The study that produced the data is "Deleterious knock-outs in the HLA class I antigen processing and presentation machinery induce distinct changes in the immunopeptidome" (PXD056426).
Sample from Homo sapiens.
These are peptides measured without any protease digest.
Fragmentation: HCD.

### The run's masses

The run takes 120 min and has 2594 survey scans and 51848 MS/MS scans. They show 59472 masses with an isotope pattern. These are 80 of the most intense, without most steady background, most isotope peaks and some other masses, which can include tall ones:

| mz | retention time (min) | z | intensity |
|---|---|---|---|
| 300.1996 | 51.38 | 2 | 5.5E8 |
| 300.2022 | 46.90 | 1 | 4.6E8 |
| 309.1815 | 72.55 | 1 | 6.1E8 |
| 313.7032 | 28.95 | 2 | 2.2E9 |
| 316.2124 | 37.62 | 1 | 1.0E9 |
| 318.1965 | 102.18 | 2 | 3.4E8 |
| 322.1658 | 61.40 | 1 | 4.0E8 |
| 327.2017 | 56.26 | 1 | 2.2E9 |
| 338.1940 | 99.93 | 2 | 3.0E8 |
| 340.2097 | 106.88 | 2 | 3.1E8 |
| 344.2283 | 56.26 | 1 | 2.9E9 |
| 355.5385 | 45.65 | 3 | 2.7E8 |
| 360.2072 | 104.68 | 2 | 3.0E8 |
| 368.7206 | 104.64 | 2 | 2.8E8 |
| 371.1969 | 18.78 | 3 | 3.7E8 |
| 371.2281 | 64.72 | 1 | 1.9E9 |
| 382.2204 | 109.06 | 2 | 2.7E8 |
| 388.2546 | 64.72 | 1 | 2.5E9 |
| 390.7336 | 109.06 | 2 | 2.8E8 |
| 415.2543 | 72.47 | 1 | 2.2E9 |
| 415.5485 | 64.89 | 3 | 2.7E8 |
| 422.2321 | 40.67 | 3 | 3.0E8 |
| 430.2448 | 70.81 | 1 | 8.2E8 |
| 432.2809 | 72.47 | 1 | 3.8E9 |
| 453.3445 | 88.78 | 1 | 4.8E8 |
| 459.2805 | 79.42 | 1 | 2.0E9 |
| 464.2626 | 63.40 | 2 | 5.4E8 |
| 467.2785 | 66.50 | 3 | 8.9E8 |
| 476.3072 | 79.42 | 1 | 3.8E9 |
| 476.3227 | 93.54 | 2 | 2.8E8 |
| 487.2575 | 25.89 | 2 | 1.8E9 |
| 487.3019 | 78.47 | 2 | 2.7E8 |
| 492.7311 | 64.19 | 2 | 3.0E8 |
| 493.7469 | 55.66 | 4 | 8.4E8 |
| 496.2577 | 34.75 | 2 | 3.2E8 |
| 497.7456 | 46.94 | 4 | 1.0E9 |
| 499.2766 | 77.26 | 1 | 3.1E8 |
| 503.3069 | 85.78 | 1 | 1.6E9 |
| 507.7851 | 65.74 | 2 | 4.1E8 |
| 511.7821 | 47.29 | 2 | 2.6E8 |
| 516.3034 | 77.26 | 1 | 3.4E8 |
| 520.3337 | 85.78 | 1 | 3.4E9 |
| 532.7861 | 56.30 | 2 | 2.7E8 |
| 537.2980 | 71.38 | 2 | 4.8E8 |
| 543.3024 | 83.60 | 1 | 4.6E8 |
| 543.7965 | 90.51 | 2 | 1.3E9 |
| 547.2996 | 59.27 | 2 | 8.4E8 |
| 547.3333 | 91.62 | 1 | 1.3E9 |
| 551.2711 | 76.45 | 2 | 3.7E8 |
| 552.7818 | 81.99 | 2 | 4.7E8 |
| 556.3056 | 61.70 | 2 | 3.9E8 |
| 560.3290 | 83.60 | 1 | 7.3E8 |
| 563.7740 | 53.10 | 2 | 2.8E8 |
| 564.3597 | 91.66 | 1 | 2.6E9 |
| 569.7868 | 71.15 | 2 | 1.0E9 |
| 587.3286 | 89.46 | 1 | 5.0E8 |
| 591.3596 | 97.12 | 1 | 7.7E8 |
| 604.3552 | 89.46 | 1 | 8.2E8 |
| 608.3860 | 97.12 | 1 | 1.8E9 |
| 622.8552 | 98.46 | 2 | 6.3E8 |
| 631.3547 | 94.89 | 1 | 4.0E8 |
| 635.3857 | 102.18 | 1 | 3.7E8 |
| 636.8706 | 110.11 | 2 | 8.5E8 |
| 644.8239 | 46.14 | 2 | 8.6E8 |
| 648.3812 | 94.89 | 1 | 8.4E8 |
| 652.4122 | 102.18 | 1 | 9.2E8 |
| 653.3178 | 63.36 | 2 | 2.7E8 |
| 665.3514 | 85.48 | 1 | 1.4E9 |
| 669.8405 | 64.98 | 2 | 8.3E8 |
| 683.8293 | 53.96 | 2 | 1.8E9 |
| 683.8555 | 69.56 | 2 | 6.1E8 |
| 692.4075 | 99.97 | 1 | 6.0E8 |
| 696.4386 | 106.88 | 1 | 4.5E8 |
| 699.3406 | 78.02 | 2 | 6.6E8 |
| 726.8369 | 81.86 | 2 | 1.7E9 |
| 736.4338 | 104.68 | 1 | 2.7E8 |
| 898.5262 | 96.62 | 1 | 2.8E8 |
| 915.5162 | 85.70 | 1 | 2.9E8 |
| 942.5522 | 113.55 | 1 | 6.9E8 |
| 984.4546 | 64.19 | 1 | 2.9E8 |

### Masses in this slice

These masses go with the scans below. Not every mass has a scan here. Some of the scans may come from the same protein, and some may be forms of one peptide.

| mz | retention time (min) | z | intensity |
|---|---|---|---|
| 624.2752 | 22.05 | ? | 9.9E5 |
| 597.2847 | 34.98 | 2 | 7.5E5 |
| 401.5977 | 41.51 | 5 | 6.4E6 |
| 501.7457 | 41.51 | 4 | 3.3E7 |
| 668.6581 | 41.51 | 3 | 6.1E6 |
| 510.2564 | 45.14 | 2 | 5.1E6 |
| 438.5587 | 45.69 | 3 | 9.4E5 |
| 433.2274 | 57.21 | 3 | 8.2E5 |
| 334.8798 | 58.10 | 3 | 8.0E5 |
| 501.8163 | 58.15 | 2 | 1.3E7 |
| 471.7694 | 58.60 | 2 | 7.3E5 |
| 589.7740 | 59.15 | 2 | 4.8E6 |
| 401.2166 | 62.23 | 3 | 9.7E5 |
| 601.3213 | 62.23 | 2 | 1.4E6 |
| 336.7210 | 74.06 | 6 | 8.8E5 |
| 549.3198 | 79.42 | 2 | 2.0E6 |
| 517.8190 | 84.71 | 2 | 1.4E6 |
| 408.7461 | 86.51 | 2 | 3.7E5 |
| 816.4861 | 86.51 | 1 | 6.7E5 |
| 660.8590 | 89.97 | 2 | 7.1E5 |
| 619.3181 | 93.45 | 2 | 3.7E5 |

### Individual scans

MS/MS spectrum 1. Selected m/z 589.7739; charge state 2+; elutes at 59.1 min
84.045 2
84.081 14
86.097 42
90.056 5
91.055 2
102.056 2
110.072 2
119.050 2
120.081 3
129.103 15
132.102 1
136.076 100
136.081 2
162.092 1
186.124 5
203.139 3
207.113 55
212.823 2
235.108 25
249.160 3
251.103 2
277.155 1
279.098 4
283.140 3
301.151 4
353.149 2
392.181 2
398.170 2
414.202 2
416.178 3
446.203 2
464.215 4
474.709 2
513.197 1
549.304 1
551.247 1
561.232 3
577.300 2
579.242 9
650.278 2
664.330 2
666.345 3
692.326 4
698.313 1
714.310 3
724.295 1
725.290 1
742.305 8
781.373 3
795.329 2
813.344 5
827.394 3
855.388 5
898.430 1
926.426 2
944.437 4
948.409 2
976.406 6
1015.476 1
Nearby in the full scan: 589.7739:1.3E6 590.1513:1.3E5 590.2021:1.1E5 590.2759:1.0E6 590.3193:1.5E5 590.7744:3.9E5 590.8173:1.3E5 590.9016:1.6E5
Peptide call: YAYDGKDYIA - 0.60; alternatively YAYDGKDYLA - 0.40
The I/L forms fit the peaks equally well.
Matched peaks for the first candidate:
84.045 2 unassigned
84.081 14 Imm-K-NH3
86.097 42 Imm-L/I
90.056 5 y1
91.055 2 unassigned
102.056 2 unassigned
110.072 2 unassigned
119.050 2 unassigned
120.081 3 unassigned
129.103 15 unassigned
132.102 1 unassigned
136.076 100 Imm-Y
136.081 2 unassigned
162.092 1 unassigned
186.124 5 GK internal
203.139 3 y2
207.113 55 a2
212.823 2 unassigned
235.108 25 b2
249.160 3 YI-CO internal
251.103 2 YD-CO internal
277.155 1 YI internal
279.098 4 YD internal
283.140 3 unassigned
301.151 4 DGK internal
353.149 2 unassigned
392.181 2 DYI internal
398.170 2 b3
414.202 2 unassigned
416.178 3 DGKD internal
446.203 2 unassigned
464.215 4 YDGK internal
474.709 2 unassigned
513.197 1 b4
549.304 1 unassigned
551.247 1 unassigned
561.232 3 unassigned
577.300 2 unassigned
579.242 9 unassigned
650.278 2 unassigned
664.330 2 unassigned
666.345 3 y6
692.326 4 unassigned
698.313 1 b6
714.310 3 unassigned
724.295 1 unassigned
725.290 1 unassigned
742.305 8 unassigned
781.373 3 y7
795.329 2 b7-H2O
813.344 5 b7
827.394 3 unassigned
855.388 5 unassigned
898.430 1 unassigned
926.426 2 y8-H2O
944.437 4 y8
948.409 2 a8
976.406 6 b8
1015.476 1 y9

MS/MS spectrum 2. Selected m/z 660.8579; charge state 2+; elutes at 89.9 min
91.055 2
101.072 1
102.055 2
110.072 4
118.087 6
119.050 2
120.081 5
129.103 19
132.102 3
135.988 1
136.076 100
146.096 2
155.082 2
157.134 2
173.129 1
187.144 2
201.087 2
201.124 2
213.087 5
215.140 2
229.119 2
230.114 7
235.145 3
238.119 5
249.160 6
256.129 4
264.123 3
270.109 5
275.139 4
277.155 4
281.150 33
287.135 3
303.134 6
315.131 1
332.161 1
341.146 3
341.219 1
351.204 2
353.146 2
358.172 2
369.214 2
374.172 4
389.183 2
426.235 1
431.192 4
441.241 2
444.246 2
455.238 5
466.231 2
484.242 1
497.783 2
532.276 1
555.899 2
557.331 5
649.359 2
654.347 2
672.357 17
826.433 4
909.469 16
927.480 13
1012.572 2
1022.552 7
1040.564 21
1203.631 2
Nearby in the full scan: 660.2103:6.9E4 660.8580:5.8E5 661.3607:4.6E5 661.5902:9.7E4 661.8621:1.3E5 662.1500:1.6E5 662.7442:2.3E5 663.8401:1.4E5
Peptide call: KTVDLDPGTLYV - 0.99
Matched peaks:
91.055 2 unassigned
101.072 1 unassigned
102.055 2 unassigned
110.072 4 unassigned
118.087 6 y1
119.050 2 unassigned
120.081 5 unassigned
129.103 19 unassigned
132.102 3 unassigned
135.988 1 unassigned
136.076 100 Imm-Y
146.096 2 unassigned
155.082 2 PG internal
157.134 2 unassigned
173.129 1 TV-CO internal
187.144 2 TL-CO internal
201.087 2 unassigned
201.124 2 TV internal
213.087 5 DP internal
215.140 2 TL internal
229.119 2 DL internal
230.114 7 unassigned
235.145 3 unassigned
238.119 5 PGT-H2O internal
249.160 6 LY-CO internal
256.129 4 PGT internal
264.123 3 unassigned
270.109 5 DPG internal
275.139 4 unassigned
277.155 4 LY internal
281.150 33 y2
287.135 3 unassigned
303.134 6 unassigned
315.131 1 unassigned
332.161 1 unassigned
341.146 3 unassigned
341.219 1 unassigned
351.204 2 unassigned
353.146 2 unassigned
358.172 2 unassigned
369.214 2 PGTL internal
374.172 4 unassigned
389.183 2 unassigned
426.235 1 b4-H2O
431.192 4 unassigned
441.241 2 unassigned
444.246 2 b4
455.238 5 b9-H2O 2+
466.231 2 unassigned
484.242 1 unassigned
497.783 2 unassigned
532.276 1 PGTLY internal
555.899 2 unassigned
557.331 5 b5
649.359 2 y6
654.347 2 b6-H2O
672.357 17 b6
826.433 4 b8
909.469 16 b9-H2O
927.480 13 b9
1012.572 2 a10
1022.552 7 b10-H2O
1040.564 21 b10
1203.631 2 b11

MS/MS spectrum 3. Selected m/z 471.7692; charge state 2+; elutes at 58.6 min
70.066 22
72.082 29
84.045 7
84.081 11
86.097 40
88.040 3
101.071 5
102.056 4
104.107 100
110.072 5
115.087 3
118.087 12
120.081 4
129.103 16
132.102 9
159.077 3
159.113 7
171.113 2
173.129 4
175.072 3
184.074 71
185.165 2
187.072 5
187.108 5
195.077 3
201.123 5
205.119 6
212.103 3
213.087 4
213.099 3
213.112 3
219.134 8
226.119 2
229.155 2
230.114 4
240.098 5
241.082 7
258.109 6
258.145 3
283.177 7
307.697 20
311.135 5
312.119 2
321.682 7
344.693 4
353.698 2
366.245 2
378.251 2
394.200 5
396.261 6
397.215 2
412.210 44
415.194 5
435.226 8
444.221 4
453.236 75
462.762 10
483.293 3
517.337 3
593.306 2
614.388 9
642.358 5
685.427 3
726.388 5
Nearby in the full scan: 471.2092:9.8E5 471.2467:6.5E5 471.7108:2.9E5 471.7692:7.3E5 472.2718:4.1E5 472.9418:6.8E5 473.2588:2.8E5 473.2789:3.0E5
Peptide call: QEAPGKLSL - 0.99
Matched peaks:
70.066 22 Imm-P
72.082 29 unassigned
84.045 7 Imm-E-H2O
84.081 11 Imm-K-NH3
86.097 40 Imm-L/I
88.040 3 unassigned
101.071 5 a1
102.056 4 Imm-E
104.107 100 unassigned
110.072 5 unassigned
115.087 3 unassigned
118.087 12 unassigned
120.081 4 unassigned
129.103 16 unassigned
132.102 9 y1
159.077 3 unassigned
159.113 7 unassigned
171.113 2 unassigned
173.129 4 unassigned
175.072 3 unassigned
184.074 71 unassigned
185.165 2 unassigned
187.072 5 unassigned
187.108 5 unassigned
195.077 3 unassigned
201.123 5 y2-H2O
205.119 6 unassigned
212.103 3 unassigned
213.087 4 unassigned
213.099 3 unassigned
213.112 3 unassigned
219.134 8 y2
226.119 2 APG internal
229.155 2 unassigned
230.114 4 a2
240.098 5 b2-H2O
241.082 7 b2-NH3
258.109 6 b2
258.145 3 unassigned
283.177 7 PGK internal
307.697 20 y6 2+
311.135 5 b3-H2O
312.119 2 b3-NH3
321.682 7 unassigned
344.693 4 unassigned
353.698 2 b7-H2O 2+
366.245 2 unassigned
378.251 2 unassigned
394.200 5 unassigned
396.261 6 PGKL internal
397.215 2 b8-H2O 2+
412.210 44 unassigned
415.194 5 unassigned
435.226 8 unassigned
444.221 4 unassigned
453.236 75 unassigned
462.762 10 prec-H2O 2+
483.293 3 PGKLS internal
517.337 3 y5
593.306 2 b6-H2O
614.388 9 y6
642.358 5 unassigned
685.427 3 y7
726.388 5 unassigned

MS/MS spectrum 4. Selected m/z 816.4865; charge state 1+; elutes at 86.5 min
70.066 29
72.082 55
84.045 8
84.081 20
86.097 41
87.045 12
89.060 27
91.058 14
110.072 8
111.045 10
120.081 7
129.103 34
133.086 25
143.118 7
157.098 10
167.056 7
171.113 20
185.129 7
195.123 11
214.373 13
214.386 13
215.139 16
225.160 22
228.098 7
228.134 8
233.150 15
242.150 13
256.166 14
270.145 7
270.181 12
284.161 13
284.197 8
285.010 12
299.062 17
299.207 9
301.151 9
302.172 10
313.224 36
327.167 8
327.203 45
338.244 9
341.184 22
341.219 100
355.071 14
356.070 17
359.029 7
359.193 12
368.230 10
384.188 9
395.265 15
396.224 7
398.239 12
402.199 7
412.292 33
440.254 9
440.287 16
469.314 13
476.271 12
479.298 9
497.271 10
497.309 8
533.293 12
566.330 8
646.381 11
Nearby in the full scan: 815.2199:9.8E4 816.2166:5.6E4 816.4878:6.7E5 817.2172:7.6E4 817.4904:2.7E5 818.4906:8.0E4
Peptide call: VALGVGSTL - 0.95
Matched peaks:
70.066 29 unassigned
72.082 55 Imm-V
84.045 8 unassigned
84.081 20 unassigned
86.097 41 Imm-L/I
87.045 12 unassigned
89.060 27 unassigned
91.058 14 unassigned
110.072 8 unassigned
111.045 10 unassigned
120.081 7 unassigned
129.103 34 unassigned
133.086 25 unassigned
143.118 7 a2
157.098 10 unassigned
167.056 7 unassigned
171.113 20 b2
185.129 7 unassigned
195.123 11 unassigned
214.373 13 unassigned
214.386 13 unassigned
215.139 16 y2-H2O
225.160 22 unassigned
228.098 7 unassigned
228.134 8 unassigned
233.150 15 y2
242.150 13 ALG internal
256.166 14 unassigned
270.145 7 unassigned
270.181 12 LGV internal
284.161 13 unassigned
284.197 8 b3
285.010 12 unassigned
299.062 17 unassigned
299.207 9 unassigned
301.151 9 GVGS internal
302.172 10 y3-H2O
313.224 36 a4
327.167 8 unassigned
327.203 45 LGVG internal
338.244 9 unassigned
341.184 22 unassigned
341.219 100 b4
355.071 14 unassigned
356.070 17 unassigned
359.029 7 unassigned
359.193 12 y4-H2O
368.230 10 unassigned
384.188 9 unassigned
395.265 15 unassigned
396.224 7 unassigned
398.239 12 unassigned
402.199 7 unassigned
412.292 33 a5
440.254 9 unassigned
440.287 16 b5
469.314 13 a6
476.271 12 y5
479.298 9 b6-H2O
497.271 10 unassigned
497.309 8 b6
533.293 12 y6
566.330 8 b7-H2O
646.381 11 y7

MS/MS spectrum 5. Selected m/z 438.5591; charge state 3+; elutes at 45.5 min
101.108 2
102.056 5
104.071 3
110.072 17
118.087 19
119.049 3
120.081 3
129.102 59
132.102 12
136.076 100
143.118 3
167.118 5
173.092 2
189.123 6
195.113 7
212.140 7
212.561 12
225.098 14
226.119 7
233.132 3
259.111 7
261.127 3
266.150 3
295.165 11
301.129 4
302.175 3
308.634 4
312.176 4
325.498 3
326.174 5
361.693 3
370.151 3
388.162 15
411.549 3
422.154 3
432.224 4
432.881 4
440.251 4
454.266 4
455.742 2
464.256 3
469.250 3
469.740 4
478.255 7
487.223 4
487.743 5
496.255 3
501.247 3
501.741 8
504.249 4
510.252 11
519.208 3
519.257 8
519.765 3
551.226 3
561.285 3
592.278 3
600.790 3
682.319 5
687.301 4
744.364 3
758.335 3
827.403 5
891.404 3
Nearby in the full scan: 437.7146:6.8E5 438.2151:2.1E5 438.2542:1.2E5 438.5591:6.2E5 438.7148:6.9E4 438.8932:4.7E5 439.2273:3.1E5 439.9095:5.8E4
Peptide call: KM(+15.99)LDKYSHYL - 0.99
Matched peaks:
101.108 2 a1
102.056 5 unassigned
104.071 3 unassigned
110.072 17 Imm-H
118.087 19 unassigned
119.049 3 unassigned
120.081 3 unassigned
129.102 59 unassigned
132.102 12 y1
136.076 100 Imm-Y
143.118 3 unassigned
167.118 5 unassigned
173.092 2 unassigned
189.123 6 unassigned
195.113 7 b3 2+
212.140 7 b2-CH4SO
212.561 12 unassigned
225.098 14 SH internal
226.119 7 unassigned
233.132 3 M(+15.99)L-CO internal
259.111 7 b2-NH3
261.127 3 M(+15.99)L internal
266.150 3 unassigned
295.165 11 y2
301.129 4 HY internal
302.175 3 unassigned
308.634 4 unassigned
312.176 4 unassigned
325.498 3 unassigned
326.174 5 unassigned
361.693 3 unassigned
370.151 3 YSH-H2O internal
388.162 15 YSH internal
411.549 3 unassigned
422.154 3 unassigned
432.224 4 y3
432.881 4 prec-NH3 3+
440.251 4 b4-CH4SO
454.266 4 unassigned
455.742 2 unassigned
464.256 3 unassigned
469.250 3 unassigned
469.740 4 unassigned
478.255 7 unassigned
487.223 4 b4-NH3
487.743 5 unassigned
496.255 3 unassigned
501.247 3 y4-H2O
501.741 8 b8-NH3 2+
504.249 4 b4
510.252 11 b8 2+
519.208 3 unassigned
519.257 8 y4
519.765 3 y8 2+
551.226 3 YSHY internal
561.285 3 unassigned
592.278 3 unassigned
600.790 3 unassigned
682.319 5 y5
687.301 4 unassigned
744.364 3 unassigned
758.335 3 unassigned
827.403 5 unassigned
891.404 3 unassigned

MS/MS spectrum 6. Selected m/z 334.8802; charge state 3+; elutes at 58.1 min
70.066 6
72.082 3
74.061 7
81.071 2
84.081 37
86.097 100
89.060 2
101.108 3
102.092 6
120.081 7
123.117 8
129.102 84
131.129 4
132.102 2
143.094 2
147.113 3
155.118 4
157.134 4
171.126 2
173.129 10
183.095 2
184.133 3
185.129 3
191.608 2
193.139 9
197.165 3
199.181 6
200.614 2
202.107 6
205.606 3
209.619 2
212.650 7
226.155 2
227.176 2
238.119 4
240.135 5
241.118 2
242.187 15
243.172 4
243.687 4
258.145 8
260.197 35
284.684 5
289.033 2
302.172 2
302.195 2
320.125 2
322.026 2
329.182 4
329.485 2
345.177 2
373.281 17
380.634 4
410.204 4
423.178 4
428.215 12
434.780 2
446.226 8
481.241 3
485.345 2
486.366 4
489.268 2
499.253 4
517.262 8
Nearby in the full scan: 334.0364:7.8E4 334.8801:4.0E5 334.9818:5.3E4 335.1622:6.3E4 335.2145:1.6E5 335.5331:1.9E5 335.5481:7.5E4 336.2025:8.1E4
Peptide call: KESTAIIKL - 0.99
Matched peaks:
70.066 6 unassigned
72.082 3 unassigned
74.061 7 Imm-T
81.071 2 unassigned
84.081 37 Imm-K-NH3
86.097 100 Imm-L/I
89.060 2 unassigned
101.108 3 a1
102.092 6 unassigned
120.081 7 unassigned
123.117 8 unassigned
129.102 84 unassigned
131.129 4 unassigned
132.102 2 y1
143.094 2 unassigned
147.113 3 unassigned
155.118 4 unassigned
157.134 4 AI-CO internal
171.126 2 unassigned
173.129 10 unassigned
183.095 2 unassigned
184.133 3 unassigned
185.129 3 AI internal
191.608 2 unassigned
193.139 9 unassigned
197.165 3 unassigned
199.181 6 II-CO internal
200.614 2 unassigned
202.107 6 unassigned
205.606 3 unassigned
209.619 2 unassigned
212.650 7 unassigned
226.155 2 unassigned
227.176 2 II internal
238.119 4 unassigned
240.135 5 b2-H2O
241.118 2 b2-NH3
242.187 15 y2-H2O
243.172 4 y2-NH3
243.687 4 y4 2+
258.145 8 b2
260.197 35 y2
284.684 5 unassigned
289.033 2 unassigned
302.172 2 unassigned
302.195 2 unassigned
320.125 2 unassigned
322.026 2 unassigned
329.182 4 unassigned
329.485 2 unassigned
345.177 2 b3
373.281 17 y3
380.634 4 unassigned
410.204 4 unassigned
423.178 4 unassigned
428.215 12 b4-H2O
434.780 2 unassigned
446.226 8 b4
481.241 3 unassigned
485.345 2 unassigned
486.366 4 y4
489.268 2 a5
499.253 4 b5-H2O
517.262 8 b5

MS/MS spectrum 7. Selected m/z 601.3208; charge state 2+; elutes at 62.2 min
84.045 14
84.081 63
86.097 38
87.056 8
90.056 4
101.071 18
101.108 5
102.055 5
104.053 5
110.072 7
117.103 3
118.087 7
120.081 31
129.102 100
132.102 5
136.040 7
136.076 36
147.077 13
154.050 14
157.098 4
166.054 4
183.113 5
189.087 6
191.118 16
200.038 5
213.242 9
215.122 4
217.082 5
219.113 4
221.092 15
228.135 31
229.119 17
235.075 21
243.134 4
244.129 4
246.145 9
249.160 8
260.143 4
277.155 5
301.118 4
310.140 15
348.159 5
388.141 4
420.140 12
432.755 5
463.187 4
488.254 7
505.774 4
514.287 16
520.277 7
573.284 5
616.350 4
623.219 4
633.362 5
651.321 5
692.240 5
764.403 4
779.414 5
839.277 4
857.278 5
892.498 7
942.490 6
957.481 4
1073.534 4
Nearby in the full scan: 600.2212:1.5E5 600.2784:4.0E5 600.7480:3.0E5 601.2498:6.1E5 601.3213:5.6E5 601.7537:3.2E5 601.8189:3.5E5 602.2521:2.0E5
Peptide call: KMLDKYIYGA - 0.99
Matched peaks:
84.045 14 unassigned
84.081 63 Imm-K-NH3
86.097 38 Imm-L/I
87.056 8 unassigned
90.056 4 y1
101.071 18 unassigned
101.108 5 a1
102.055 5 unassigned
104.053 5 Imm-M
110.072 7 unassigned
117.103 3 unassigned
118.087 7 unassigned
120.081 31 unassigned
129.102 100 unassigned
132.102 5 unassigned
136.040 7 unassigned
136.076 36 Imm-Y
147.077 13 y2
154.050 14 unassigned
157.098 4 unassigned
166.054 4 unassigned
183.113 5 unassigned
189.087 6 unassigned
191.118 16 unassigned
200.038 5 unassigned
213.242 9 unassigned
215.122 4 unassigned
217.082 5 unassigned
219.113 4 unassigned
221.092 15 unassigned
228.135 31 unassigned
229.119 17 unassigned
235.075 21 unassigned
243.134 4 unassigned
244.129 4 unassigned
246.145 9 unassigned
249.160 8 unassigned
260.143 4 b2
277.155 5 unassigned
301.118 4 unassigned
310.140 15 y3
348.159 5 unassigned
388.141 4 unassigned
420.140 12 unassigned
432.755 5 unassigned
463.187 4 unassigned
488.254 7 b4
505.774 4 unassigned
514.287 16 unassigned
520.277 7 LDKY internal
573.284 5 unassigned
616.350 4 b5
623.219 4 unassigned
633.362 5 unassigned
651.321 5 unassigned
692.240 5 unassigned
764.403 4 unassigned
779.414 5 b6
839.277 4 unassigned
857.278 5 unassigned
892.498 7 b7
942.490 6 y8
957.481 4 unassigned
1073.534 4 y9

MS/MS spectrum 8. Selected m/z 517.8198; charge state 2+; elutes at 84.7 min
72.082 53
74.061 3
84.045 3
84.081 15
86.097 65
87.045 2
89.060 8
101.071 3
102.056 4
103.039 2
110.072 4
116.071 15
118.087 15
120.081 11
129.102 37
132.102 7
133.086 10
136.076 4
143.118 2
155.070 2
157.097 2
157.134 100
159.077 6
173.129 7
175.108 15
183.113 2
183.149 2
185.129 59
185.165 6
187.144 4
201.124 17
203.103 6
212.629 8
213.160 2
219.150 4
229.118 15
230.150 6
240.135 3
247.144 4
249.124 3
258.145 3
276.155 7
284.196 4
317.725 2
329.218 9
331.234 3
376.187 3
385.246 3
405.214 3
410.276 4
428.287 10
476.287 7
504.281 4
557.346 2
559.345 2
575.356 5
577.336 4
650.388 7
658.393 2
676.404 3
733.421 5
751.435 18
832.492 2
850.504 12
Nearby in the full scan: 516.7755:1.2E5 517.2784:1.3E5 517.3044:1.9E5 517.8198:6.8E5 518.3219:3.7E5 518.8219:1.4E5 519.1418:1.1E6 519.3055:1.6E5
Peptide call: ALVTKVFTGV - 0.99
Matched peaks:
72.082 53 Imm-V
74.061 3 Imm-T
84.045 3 unassigned
84.081 15 Imm-K-NH3
86.097 65 Imm-L/I
87.045 2 unassigned
89.060 8 unassigned
101.071 3 unassigned
102.056 4 unassigned
103.039 2 unassigned
110.072 4 unassigned
116.071 15 unassigned
118.087 15 y1
120.081 11 Imm-F
129.102 37 unassigned
132.102 7 unassigned
133.086 10 unassigned
136.076 4 unassigned
143.118 2 unassigned
155.070 2 unassigned
157.097 2 y2-H2O
157.134 100 a2
159.077 6 TG internal
173.129 7 VT-CO internal
175.108 15 y2
183.113 2 VT-H2O internal
183.149 2 unassigned
185.129 59 b2
185.165 6 LV-CO internal
187.144 4 unassigned
201.124 17 VT internal
203.103 6 unassigned
212.629 8 unassigned
213.160 2 LV internal
219.150 4 VF-CO internal
229.118 15 unassigned
230.150 6 TK internal
240.135 3 unassigned
247.144 4 VF internal
249.124 3 FT internal
258.145 3 y3-H2O
276.155 7 y3
284.196 4 b3
317.725 2 unassigned
329.218 9 VTK internal
331.234 3 unassigned
376.187 3 unassigned
385.246 3 b4
405.214 3 y4-H2O
410.276 4 unassigned
428.287 10 VTKV internal
476.287 7 TKVF internal
504.281 4 y5-H2O
557.346 2 unassigned
559.345 2 unassigned
575.356 5 unassigned
577.336 4 unassigned
650.388 7 y6
658.393 2 unassigned
676.404 3 unassigned
733.421 5 y7-H2O
751.435 18 y7
832.492 2 y8-H2O
850.504 12 y8

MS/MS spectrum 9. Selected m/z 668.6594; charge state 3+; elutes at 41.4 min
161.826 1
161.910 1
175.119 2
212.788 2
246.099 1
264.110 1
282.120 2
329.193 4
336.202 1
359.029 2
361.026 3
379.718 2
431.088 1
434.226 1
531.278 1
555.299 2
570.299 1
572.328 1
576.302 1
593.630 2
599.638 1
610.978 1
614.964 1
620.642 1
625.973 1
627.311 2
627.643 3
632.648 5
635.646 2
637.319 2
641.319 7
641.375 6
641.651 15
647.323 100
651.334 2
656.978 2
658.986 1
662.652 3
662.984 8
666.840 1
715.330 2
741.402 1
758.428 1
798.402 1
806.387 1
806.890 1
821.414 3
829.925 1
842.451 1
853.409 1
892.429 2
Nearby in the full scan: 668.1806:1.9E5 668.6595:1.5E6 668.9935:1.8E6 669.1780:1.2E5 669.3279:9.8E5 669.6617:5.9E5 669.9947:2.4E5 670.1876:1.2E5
Peptide call: GSHSM(+15.99)RYFYTSVSRPGR - 0.90
Matched peaks:
161.826 1 unassigned
161.910 1 unassigned
175.119 2 y1
212.788 2 unassigned
246.099 1 unassigned
264.110 1 b3-H2O
282.120 2 b3
329.193 4 y3
336.202 1 y6 2+
359.029 2 unassigned
361.026 3 unassigned
379.718 2 y7 2+
431.088 1 unassigned
434.226 1 unassigned
531.278 1 unassigned
555.299 2 y5-NH3
570.299 1 unassigned
572.328 1 y5
576.302 1 y10-H2O 2+
593.630 2 unassigned
599.638 1 unassigned
610.978 1 unassigned
614.964 1 unassigned
620.642 1 y15 3+
625.973 1 unassigned
627.311 2 unassigned
627.643 3 unassigned
632.648 5 unassigned
635.646 2 unassigned
637.319 2 unassigned
641.319 7 unassigned
641.375 6 unassigned
641.651 15 unassigned
647.323 100 prec-CH4SO 3+
651.334 2 unassigned
656.978 2 unassigned
658.986 1 unassigned
662.652 3 prec-H2O 3+
662.984 8 prec-NH3 3+
666.840 1 y11 2+
715.330 2 unassigned
741.402 1 y7-NH3
758.428 1 y7
798.402 1 unassigned
806.387 1 unassigned
806.890 1 unassigned
821.414 3 unassigned
829.925 1 unassigned
842.451 1 y8-NH3
853.409 1 y14-NH3 2+
892.429 2 unassigned

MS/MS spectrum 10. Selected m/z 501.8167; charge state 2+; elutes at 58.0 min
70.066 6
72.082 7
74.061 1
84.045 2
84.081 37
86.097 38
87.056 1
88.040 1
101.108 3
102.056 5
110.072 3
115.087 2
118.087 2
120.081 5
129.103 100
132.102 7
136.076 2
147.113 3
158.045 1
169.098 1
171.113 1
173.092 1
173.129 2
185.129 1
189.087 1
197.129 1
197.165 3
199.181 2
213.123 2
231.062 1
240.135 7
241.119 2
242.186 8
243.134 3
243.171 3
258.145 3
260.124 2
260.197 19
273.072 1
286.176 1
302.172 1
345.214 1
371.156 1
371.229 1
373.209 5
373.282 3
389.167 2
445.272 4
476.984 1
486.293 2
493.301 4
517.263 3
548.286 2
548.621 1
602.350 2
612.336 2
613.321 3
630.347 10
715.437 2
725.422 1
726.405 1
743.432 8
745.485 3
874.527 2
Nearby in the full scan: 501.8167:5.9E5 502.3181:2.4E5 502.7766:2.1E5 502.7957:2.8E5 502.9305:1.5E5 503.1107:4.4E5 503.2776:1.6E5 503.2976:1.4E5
The same neutral mass as scan 6, in a different charge state and at about the same time. The peaks in common include scan 6's b2, b5, y1, y2 and y3.
Peptide call: KESTAIIKL - 0.99
Matched peaks:
70.066 6 unassigned
72.082 7 unassigned
74.061 1 Imm-T
84.045 2 Imm-E-H2O
84.081 37 Imm-K-NH3
86.097 38 Imm-L/I
87.056 1 unassigned
88.040 1 unassigned
101.108 3 a1
102.056 5 Imm-E
110.072 3 unassigned
115.087 2 unassigned
118.087 2 unassigned
120.081 5 unassigned
129.103 100 unassigned
132.102 7 y1
136.076 2 unassigned
147.113 3 unassigned
158.045 1 unassigned
169.098 1 unassigned
171.113 1 unassigned
173.092 1 unassigned
173.129 2 unassigned
185.129 1 unassigned
189.087 1 unassigned
197.129 1 unassigned
197.165 3 unassigned
199.181 2 unassigned
213.123 2 unassigned
231.062 1 unassigned
240.135 7 b2-H2O
241.119 2 b2-NH3
242.186 8 y2-H2O
243.134 3 unassigned
243.171 3 y2-NH3
258.145 3 b2
260.124 2 STA internal
260.197 19 y2
273.072 1 unassigned
286.176 1 TAI internal
302.172 1 unassigned
345.214 1 unassigned
371.156 1 unassigned
371.229 1 unassigned
373.209 5 STAI internal
373.282 3 y3
389.167 2 ESTA internal
445.272 4 unassigned
476.984 1 unassigned
486.293 2 unassigned
493.301 4 prec-NH3 2+
517.263 3 b5
548.286 2 unassigned
548.621 1 unassigned
602.350 2 a6
612.336 2 b6-H2O
613.321 3 b6-NH3
630.347 10 b6
715.437 2 a7
725.422 1 b7-H2O
726.405 1 b7-NH3
743.432 8 b7
745.485 3 y7
874.527 2 y8

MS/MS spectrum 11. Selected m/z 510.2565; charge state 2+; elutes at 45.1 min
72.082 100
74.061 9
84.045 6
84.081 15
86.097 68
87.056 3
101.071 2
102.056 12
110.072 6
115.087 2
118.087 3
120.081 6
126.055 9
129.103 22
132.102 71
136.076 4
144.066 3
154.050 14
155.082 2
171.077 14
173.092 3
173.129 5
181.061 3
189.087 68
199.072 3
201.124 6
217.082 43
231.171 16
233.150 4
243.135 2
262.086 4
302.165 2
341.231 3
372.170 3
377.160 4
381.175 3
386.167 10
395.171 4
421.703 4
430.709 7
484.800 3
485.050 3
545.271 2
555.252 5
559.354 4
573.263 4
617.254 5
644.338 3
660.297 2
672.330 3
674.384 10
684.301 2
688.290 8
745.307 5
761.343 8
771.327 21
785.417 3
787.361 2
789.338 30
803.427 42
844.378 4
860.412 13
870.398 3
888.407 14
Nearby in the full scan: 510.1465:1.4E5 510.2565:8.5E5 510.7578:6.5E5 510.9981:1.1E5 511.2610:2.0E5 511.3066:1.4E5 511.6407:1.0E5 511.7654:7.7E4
Peptide call: SEEDRATVL - 0.99
Matched peaks:
72.082 100 Imm-V
74.061 9 Imm-T
84.045 6 Imm-E-H2O
84.081 15 unassigned
86.097 68 Imm-L/I
87.056 3 unassigned
101.071 2 unassigned
102.056 12 Imm-E
110.072 6 unassigned
115.087 2 unassigned
118.087 3 unassigned
120.081 6 unassigned
126.055 9 unassigned
129.103 22 unassigned
132.102 71 y1
136.076 4 unassigned
144.066 3 unassigned
154.050 14 unassigned
155.082 2 AT-H2O internal
171.077 14 unassigned
173.092 3 AT internal
173.129 5 TV-CO internal
181.061 3 unassigned
189.087 68 a2
199.072 3 b2-H2O
201.124 6 TV internal
217.082 43 b2
231.171 16 y2
233.150 4 unassigned
243.135 2 unassigned
262.086 4 unassigned
302.165 2 unassigned
341.231 3 unassigned
372.170 3 unassigned
377.160 4 unassigned
381.175 3 unassigned
386.167 10 b7-H2O 2+
395.171 4 b7 2+
421.703 4 unassigned
430.709 7 unassigned
484.800 3 unassigned
485.050 3 unassigned
545.271 2 unassigned
555.252 5 unassigned
559.354 4 y5
573.263 4 unassigned
617.254 5 b5
644.338 3 unassigned
660.297 2 a6
672.330 3 unassigned
674.384 10 y6
684.301 2 unassigned
688.290 8 b6
745.307 5 unassigned
761.343 8 a7
771.327 21 b7-H2O
785.417 3 y7-H2O
787.361 2 unassigned
789.338 30 b7
803.427 42 y7
844.378 4 unassigned
860.412 13 a8
870.398 3 b8-H2O
888.407 14 b8

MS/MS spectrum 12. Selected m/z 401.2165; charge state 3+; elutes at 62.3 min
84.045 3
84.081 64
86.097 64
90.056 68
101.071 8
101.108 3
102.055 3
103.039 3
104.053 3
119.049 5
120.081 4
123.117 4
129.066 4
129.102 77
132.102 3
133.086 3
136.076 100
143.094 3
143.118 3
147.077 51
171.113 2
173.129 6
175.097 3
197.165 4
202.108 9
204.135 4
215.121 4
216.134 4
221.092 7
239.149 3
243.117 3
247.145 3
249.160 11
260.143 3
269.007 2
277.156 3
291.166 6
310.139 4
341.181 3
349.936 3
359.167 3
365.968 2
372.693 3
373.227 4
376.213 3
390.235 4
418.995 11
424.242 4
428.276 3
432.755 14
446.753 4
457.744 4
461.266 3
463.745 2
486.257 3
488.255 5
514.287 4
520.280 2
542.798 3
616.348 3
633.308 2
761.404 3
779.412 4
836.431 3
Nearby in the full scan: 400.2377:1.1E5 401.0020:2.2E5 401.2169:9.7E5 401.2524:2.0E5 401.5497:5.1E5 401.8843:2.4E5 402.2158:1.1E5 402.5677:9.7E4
The same neutral mass as scan 7, at another charge and at about the same time. Shared peaks include that scan's b2, b4, b5, b6, y1, y2 and y3.
Peptide call: KMLDKYIYGA - 0.99
Matched peaks:
84.045 3 unassigned
84.081 64 Imm-K-NH3
86.097 64 Imm-L/I
90.056 68 y1
101.071 8 unassigned
101.108 3 a1
102.055 3 unassigned
103.039 3 unassigned
104.053 3 Imm-M
119.049 5 unassigned
120.081 4 unassigned
123.117 4 unassigned
129.066 4 y2-H2O
129.102 77 unassigned
132.102 3 unassigned
133.086 3 unassigned
136.076 100 Imm-Y
143.094 3 unassigned
143.118 3 unassigned
147.077 51 y2
171.113 2 unassigned
173.129 6 unassigned
175.097 3 unassigned
197.165 4 unassigned
202.108 9 unassigned
204.135 4 unassigned
215.121 4 unassigned
216.134 4 unassigned
221.092 7 YG internal
239.149 3 unassigned
243.117 3 b2-NH3
247.145 3 unassigned
249.160 11 YI-CO internal
260.143 3 b2
269.007 2 unassigned
277.156 3 YI internal
291.166 6 unassigned
310.139 4 y3
341.181 3 unassigned
349.936 3 unassigned
359.167 3 unassigned
365.968 2 unassigned
372.693 3 unassigned
373.227 4 b3
376.213 3 unassigned
390.235 4 unassigned
418.995 11 unassigned
424.242 4 unassigned
428.276 3 unassigned
432.755 14 unassigned
446.753 4 b7 2+
457.744 4 unassigned
461.266 3 unassigned
463.745 2 unassigned
486.257 3 unassigned
488.255 5 b4
514.287 4 unassigned
520.280 2 LDKY internal
542.798 3 unassigned
616.348 3 b5
633.308 2 unassigned
761.404 3 b6-H2O
779.412 4 b6
836.431 3 unassigned

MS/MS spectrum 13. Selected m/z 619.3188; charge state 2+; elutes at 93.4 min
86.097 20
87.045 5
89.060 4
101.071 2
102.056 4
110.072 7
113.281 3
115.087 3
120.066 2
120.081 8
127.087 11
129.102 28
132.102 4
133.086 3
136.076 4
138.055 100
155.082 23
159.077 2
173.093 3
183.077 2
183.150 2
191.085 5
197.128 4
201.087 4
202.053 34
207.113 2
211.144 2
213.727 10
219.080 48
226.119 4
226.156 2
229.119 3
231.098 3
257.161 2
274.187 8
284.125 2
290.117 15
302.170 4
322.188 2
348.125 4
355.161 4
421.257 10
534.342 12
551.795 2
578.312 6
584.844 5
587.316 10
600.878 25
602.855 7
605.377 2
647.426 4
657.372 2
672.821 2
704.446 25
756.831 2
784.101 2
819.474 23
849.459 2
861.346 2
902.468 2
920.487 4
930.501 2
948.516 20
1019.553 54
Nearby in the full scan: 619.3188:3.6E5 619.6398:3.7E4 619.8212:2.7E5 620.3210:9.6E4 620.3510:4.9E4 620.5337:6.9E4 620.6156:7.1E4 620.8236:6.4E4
Peptide call: AM(+15.99)AEDGLLFRV - 0.99
Matched peaks:
86.097 20 Imm-L/I
87.045 5 unassigned
89.060 4 unassigned
101.071 2 unassigned
102.056 4 Imm-E
110.072 7 unassigned
113.281 3 unassigned
115.087 3 unassigned
120.066 2 unassigned
120.081 8 Imm-F
127.087 11 unassigned
129.102 28 unassigned
132.102 4 unassigned
133.086 3 unassigned
136.076 4 unassigned
138.055 100 unassigned
155.082 23 b2-CH4SO
159.077 2 unassigned
173.093 3 AE-CO internal
183.077 2 AE-H2O internal
183.150 2 unassigned
191.085 5 a2
197.128 4 unassigned
201.087 4 AE internal
202.053 34 unassigned
207.113 2 unassigned
211.144 2 unassigned
213.727 10 unassigned
219.080 48 b2
226.119 4 b3-CH4SO
226.156 2 unassigned
229.119 3 unassigned
231.098 3 unassigned
257.161 2 y2-NH3
274.187 8 y2
284.125 2 unassigned
290.117 15 b3
302.170 4 unassigned
322.188 2 unassigned
348.125 4 M(+15.99)AE internal
355.161 4 b4-CH4SO
421.257 10 y3
534.342 12 y4
551.795 2 unassigned
578.312 6 unassigned
584.844 5 unassigned
587.316 10 prec-CH4SO 2+
600.878 25 unassigned
602.855 7 unassigned
605.377 2 unassigned
647.426 4 y5
657.372 2 unassigned
672.821 2 unassigned
704.446 25 y6
756.831 2 unassigned
784.101 2 unassigned
819.474 23 y7
849.459 2 unassigned
861.346 2 unassigned
902.468 2 unassigned
920.487 4 unassigned
930.501 2 y8-H2O
948.516 20 y8
1019.553 54 y9

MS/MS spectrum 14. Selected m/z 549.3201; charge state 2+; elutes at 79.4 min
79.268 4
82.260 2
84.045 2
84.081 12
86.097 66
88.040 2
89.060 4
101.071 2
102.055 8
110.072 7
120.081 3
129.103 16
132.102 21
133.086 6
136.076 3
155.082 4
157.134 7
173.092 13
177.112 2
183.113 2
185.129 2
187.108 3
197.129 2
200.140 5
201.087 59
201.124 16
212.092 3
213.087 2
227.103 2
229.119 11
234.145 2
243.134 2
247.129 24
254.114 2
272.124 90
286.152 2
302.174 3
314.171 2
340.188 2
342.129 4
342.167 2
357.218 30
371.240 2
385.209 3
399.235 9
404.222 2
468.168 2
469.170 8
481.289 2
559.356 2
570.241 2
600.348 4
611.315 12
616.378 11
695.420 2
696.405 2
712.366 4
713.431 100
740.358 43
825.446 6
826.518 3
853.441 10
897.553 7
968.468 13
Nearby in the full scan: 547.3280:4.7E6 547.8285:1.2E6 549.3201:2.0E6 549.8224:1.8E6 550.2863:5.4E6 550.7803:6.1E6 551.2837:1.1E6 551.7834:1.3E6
Peptide call: AEALPGGLRTL - 0.99
Matched peaks:
79.268 4 unassigned
82.260 2 unassigned
84.045 2 Imm-E-H2O
84.081 12 unassigned
86.097 66 Imm-L/I
88.040 2 unassigned
89.060 4 unassigned
101.071 2 unassigned
102.055 8 Imm-E
110.072 7 unassigned
120.081 3 unassigned
129.103 16 unassigned
132.102 21 y1
133.086 6 unassigned
136.076 3 unassigned
155.082 4 PG internal
157.134 7 AL-CO internal
173.092 13 a2
177.112 2 unassigned
183.113 2 unassigned
185.129 2 AL internal
187.108 3 unassigned
197.129 2 unassigned
200.140 5 unassigned
201.087 59 b2
201.124 16 unassigned
212.092 3 unassigned
213.087 2 unassigned
227.103 2 unassigned
229.119 11 unassigned
234.145 2 unassigned
243.134 2 unassigned
247.129 24 unassigned
254.114 2 b3-H2O
272.124 90 b3
286.152 2 unassigned
302.174 3 unassigned
314.171 2 EAL internal
340.188 2 unassigned
342.129 4 unassigned
342.167 2 unassigned
357.218 30 y7 2+
371.240 2 y3-H2O
385.209 3 b4
399.235 9 unassigned
404.222 2 unassigned
468.168 2 unassigned
469.170 8 unassigned
481.289 2 PGGLR internal
559.356 2 y5
570.241 2 unassigned
600.348 4 unassigned
611.315 12 unassigned
616.378 11 y6
695.420 2 y7-H2O
696.405 2 y7-NH3
712.366 4 unassigned
713.431 100 y7
740.358 43 unassigned
825.446 6 unassigned
826.518 3 y8
853.441 10 unassigned
897.553 7 y9
968.468 13 unassigned

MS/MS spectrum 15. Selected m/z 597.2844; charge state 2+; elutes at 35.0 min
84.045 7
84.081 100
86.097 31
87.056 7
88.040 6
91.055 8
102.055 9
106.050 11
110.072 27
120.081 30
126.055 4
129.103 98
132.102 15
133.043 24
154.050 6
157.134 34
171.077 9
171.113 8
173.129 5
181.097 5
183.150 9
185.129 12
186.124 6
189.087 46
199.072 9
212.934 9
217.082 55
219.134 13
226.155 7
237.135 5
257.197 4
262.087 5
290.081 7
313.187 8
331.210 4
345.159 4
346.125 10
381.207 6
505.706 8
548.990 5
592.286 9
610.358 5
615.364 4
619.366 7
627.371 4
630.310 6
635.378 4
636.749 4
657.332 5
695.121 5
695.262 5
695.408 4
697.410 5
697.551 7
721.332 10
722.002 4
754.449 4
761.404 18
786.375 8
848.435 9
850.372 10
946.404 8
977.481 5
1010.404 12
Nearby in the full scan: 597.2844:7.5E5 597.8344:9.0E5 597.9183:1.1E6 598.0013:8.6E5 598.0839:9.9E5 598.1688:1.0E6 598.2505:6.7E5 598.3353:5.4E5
Peptide call: SEESPSKETSL - 0.99
Matched peaks:
84.045 7 Imm-E-H2O
84.081 100 Imm-K-NH3
86.097 31 Imm-L/I
87.056 7 unassigned
88.040 6 unassigned
91.055 8 unassigned
102.055 9 Imm-E
106.050 11 unassigned
110.072 27 unassigned
120.081 30 unassigned
126.055 4 unassigned
129.103 98 unassigned
132.102 15 y1
133.043 24 unassigned
154.050 6 unassigned
157.134 34 unassigned
171.077 9 unassigned
171.113 8 unassigned
173.129 5 unassigned
181.097 5 unassigned
183.150 9 unassigned
185.129 12 unassigned
186.124 6 unassigned
189.087 46 a2
199.072 9 b2-H2O
212.934 9 unassigned
217.082 55 b2
219.134 13 y2
226.155 7 unassigned
237.135 5 unassigned
257.197 4 unassigned
262.087 5 unassigned
290.081 7 unassigned
313.187 8 PSK internal
331.210 4 unassigned
345.159 4 unassigned
346.125 10 b3
381.207 6 y7 2+
505.706 8 unassigned
548.990 5 unassigned
592.286 9 unassigned
610.358 5 unassigned
615.364 4 unassigned
619.366 7 unassigned
627.371 4 unassigned
630.310 6 PSKETS internal
635.378 4 unassigned
636.749 4 unassigned
657.332 5 unassigned
695.121 5 unassigned
695.262 5 unassigned
695.408 4 unassigned
697.410 5 unassigned
697.551 7 unassigned
721.332 10 unassigned
722.002 4 unassigned
754.449 4 unassigned
761.404 18 y7
786.375 8 unassigned
848.435 9 y8
850.372 10 unassigned
946.404 8 unassigned
977.481 5 y9
1010.404 12 unassigned

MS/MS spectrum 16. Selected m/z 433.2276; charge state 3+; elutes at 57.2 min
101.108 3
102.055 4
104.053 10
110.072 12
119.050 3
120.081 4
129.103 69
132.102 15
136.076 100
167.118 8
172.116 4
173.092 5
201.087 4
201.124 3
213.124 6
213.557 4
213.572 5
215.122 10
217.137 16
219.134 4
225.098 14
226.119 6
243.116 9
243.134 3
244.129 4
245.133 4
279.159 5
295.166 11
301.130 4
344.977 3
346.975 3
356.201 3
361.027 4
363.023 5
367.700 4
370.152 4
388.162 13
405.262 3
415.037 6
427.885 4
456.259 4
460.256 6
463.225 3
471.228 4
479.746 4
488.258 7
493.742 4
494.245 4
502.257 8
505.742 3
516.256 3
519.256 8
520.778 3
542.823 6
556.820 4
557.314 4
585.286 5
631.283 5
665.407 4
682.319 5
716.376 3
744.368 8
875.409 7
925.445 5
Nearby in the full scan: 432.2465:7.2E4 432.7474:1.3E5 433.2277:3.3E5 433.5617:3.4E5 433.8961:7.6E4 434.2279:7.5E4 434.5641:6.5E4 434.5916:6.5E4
Relative to scan 5, this peptide measures about 15.99 Da lighter. Shared peaks include scan 5's y1, y2, y4 and y5. Shifted by that mass, divided by the ion's charge: scan 5's b4 to 488.26, b8 2+ to 502.26.
Peptide call: KMLDKYSHYL - 0.99
Matched peaks:
101.108 3 a1
102.055 4 unassigned
104.053 10 Imm-M
110.072 12 Imm-H
119.050 3 unassigned
120.081 4 unassigned
129.103 69 unassigned
132.102 15 y1
136.076 100 Imm-Y
167.118 8 unassigned
172.116 4 unassigned
173.092 5 unassigned
201.087 4 unassigned
201.124 3 unassigned
213.124 6 unassigned
213.557 4 unassigned
213.572 5 unassigned
215.122 10 unassigned
217.137 16 ML-CO internal
219.134 4 unassigned
225.098 14 SH internal
226.119 6 unassigned
243.116 9 b2-NH3
243.134 3 unassigned
244.129 4 DK internal
245.133 4 ML internal
279.159 5 unassigned
295.166 11 y2
301.130 4 HY internal
344.977 3 unassigned
346.975 3 unassigned
356.201 3 b3-NH3
361.027 4 unassigned
363.023 5 unassigned
367.700 4 unassigned
370.152 4 YSH-H2O internal
388.162 13 YSH internal
405.262 3 unassigned
415.037 6 unassigned
427.885 4 unassigned
456.259 4 unassigned
460.256 6 a4
463.225 3 y7 2+
471.228 4 b4-NH3
479.746 4 unassigned
488.258 7 b4
493.742 4 b8-NH3 2+
494.245 4 b8-NH3 2+ isotope
502.257 8 b8 2+
505.742 3 unassigned
516.256 3 KYSH internal
519.256 8 y4
520.778 3 unassigned
542.823 6 unassigned
556.820 4 unassigned
557.314 4 unassigned
585.286 5 y9 2+
631.283 5 unassigned
665.407 4 unassigned
682.319 5 y5
716.376 3 unassigned
744.368 8 unassigned
875.409 7 unassigned
925.445 5 y7

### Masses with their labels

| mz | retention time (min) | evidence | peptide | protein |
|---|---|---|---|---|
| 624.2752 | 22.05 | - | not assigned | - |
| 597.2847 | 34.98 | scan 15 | SEESPSKETSL | MAP1A |
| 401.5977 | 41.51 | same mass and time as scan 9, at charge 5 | GSHSM(+15.99)RYFYTSVSRPGR | HLA-B |
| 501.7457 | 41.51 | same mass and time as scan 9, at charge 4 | GSHSM(+15.99)RYFYTSVSRPGR | HLA-B |
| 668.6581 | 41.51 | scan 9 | GSHSM(+15.99)RYFYTSVSRPGR | HLA-B |
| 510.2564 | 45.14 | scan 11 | SEEDRATVL | POLRMT |
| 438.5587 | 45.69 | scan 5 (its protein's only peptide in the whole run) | KM(+15.99)LDKYSHYL | DOCK11 (rests on one peptide) |
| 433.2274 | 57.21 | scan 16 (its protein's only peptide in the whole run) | KMLDKYSHYL | DOCK11 (rests on one peptide) |
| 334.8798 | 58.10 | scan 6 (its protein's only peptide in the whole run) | KESTAIIKL | RRAGD (rests on one peptide) |
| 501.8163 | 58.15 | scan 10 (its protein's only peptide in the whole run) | KESTAIIKL | RRAGD (rests on one peptide) |
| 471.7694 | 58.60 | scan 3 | QEAPGKLSL | POLRMT |
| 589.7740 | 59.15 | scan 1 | YAYDGKDYIA (I or L uncertain) | HLA-B (or a close relative) |
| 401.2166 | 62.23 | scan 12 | KMLDKYIYGA | RAB28 |
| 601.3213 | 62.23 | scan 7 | KMLDKYIYGA | RAB28 |
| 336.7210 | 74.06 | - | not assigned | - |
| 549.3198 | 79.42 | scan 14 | AEALPGGLRTL | MAP1A |
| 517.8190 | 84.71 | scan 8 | ALVTKVFTGV | SLC7A3 |
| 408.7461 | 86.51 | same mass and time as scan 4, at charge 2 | VALGVGSTL | SLC7A3 (or a close relative) |
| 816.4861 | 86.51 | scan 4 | VALGVGSTL | SLC7A3 (or a close relative) |
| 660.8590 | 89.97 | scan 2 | KTVDLDPGTLYV | SLC7A3 |
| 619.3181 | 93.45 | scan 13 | AM(+15.99)AEDGLLFRV | SLC7A3 |

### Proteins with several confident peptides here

- Scans 1 and 9: 2 peptides of HLA class I histocompatibility antigen, B alpha chain (HLA-B, P01889). These scans cover residues 25-41 and 140-149 of its 362 residues. 1 of the peptides could also come from a close relative.
- Scans 2, 4, 8 and 13: 4 peptides of Cationic amino acid transporter 3 (SLC7A3, Q8WY07). These scans cover residues 38-46, 187-196, 362-372 and 605-616 of its 619 residues. 1 of the peptides could also come from a close relative.
- Scans 3 and 11: 2 peptides of DNA-directed RNA polymerase, mitochondrial (POLRMT, O00411). These scans cover residues 196-204 and 340-348 of its 1230 residues.
- Scans 14 and 15: 2 peptides of Microtubule-associated protein 1A (MAP1A, P78559). These scans cover residues 1115-1125 and 1200-1210 of its 2803 residues.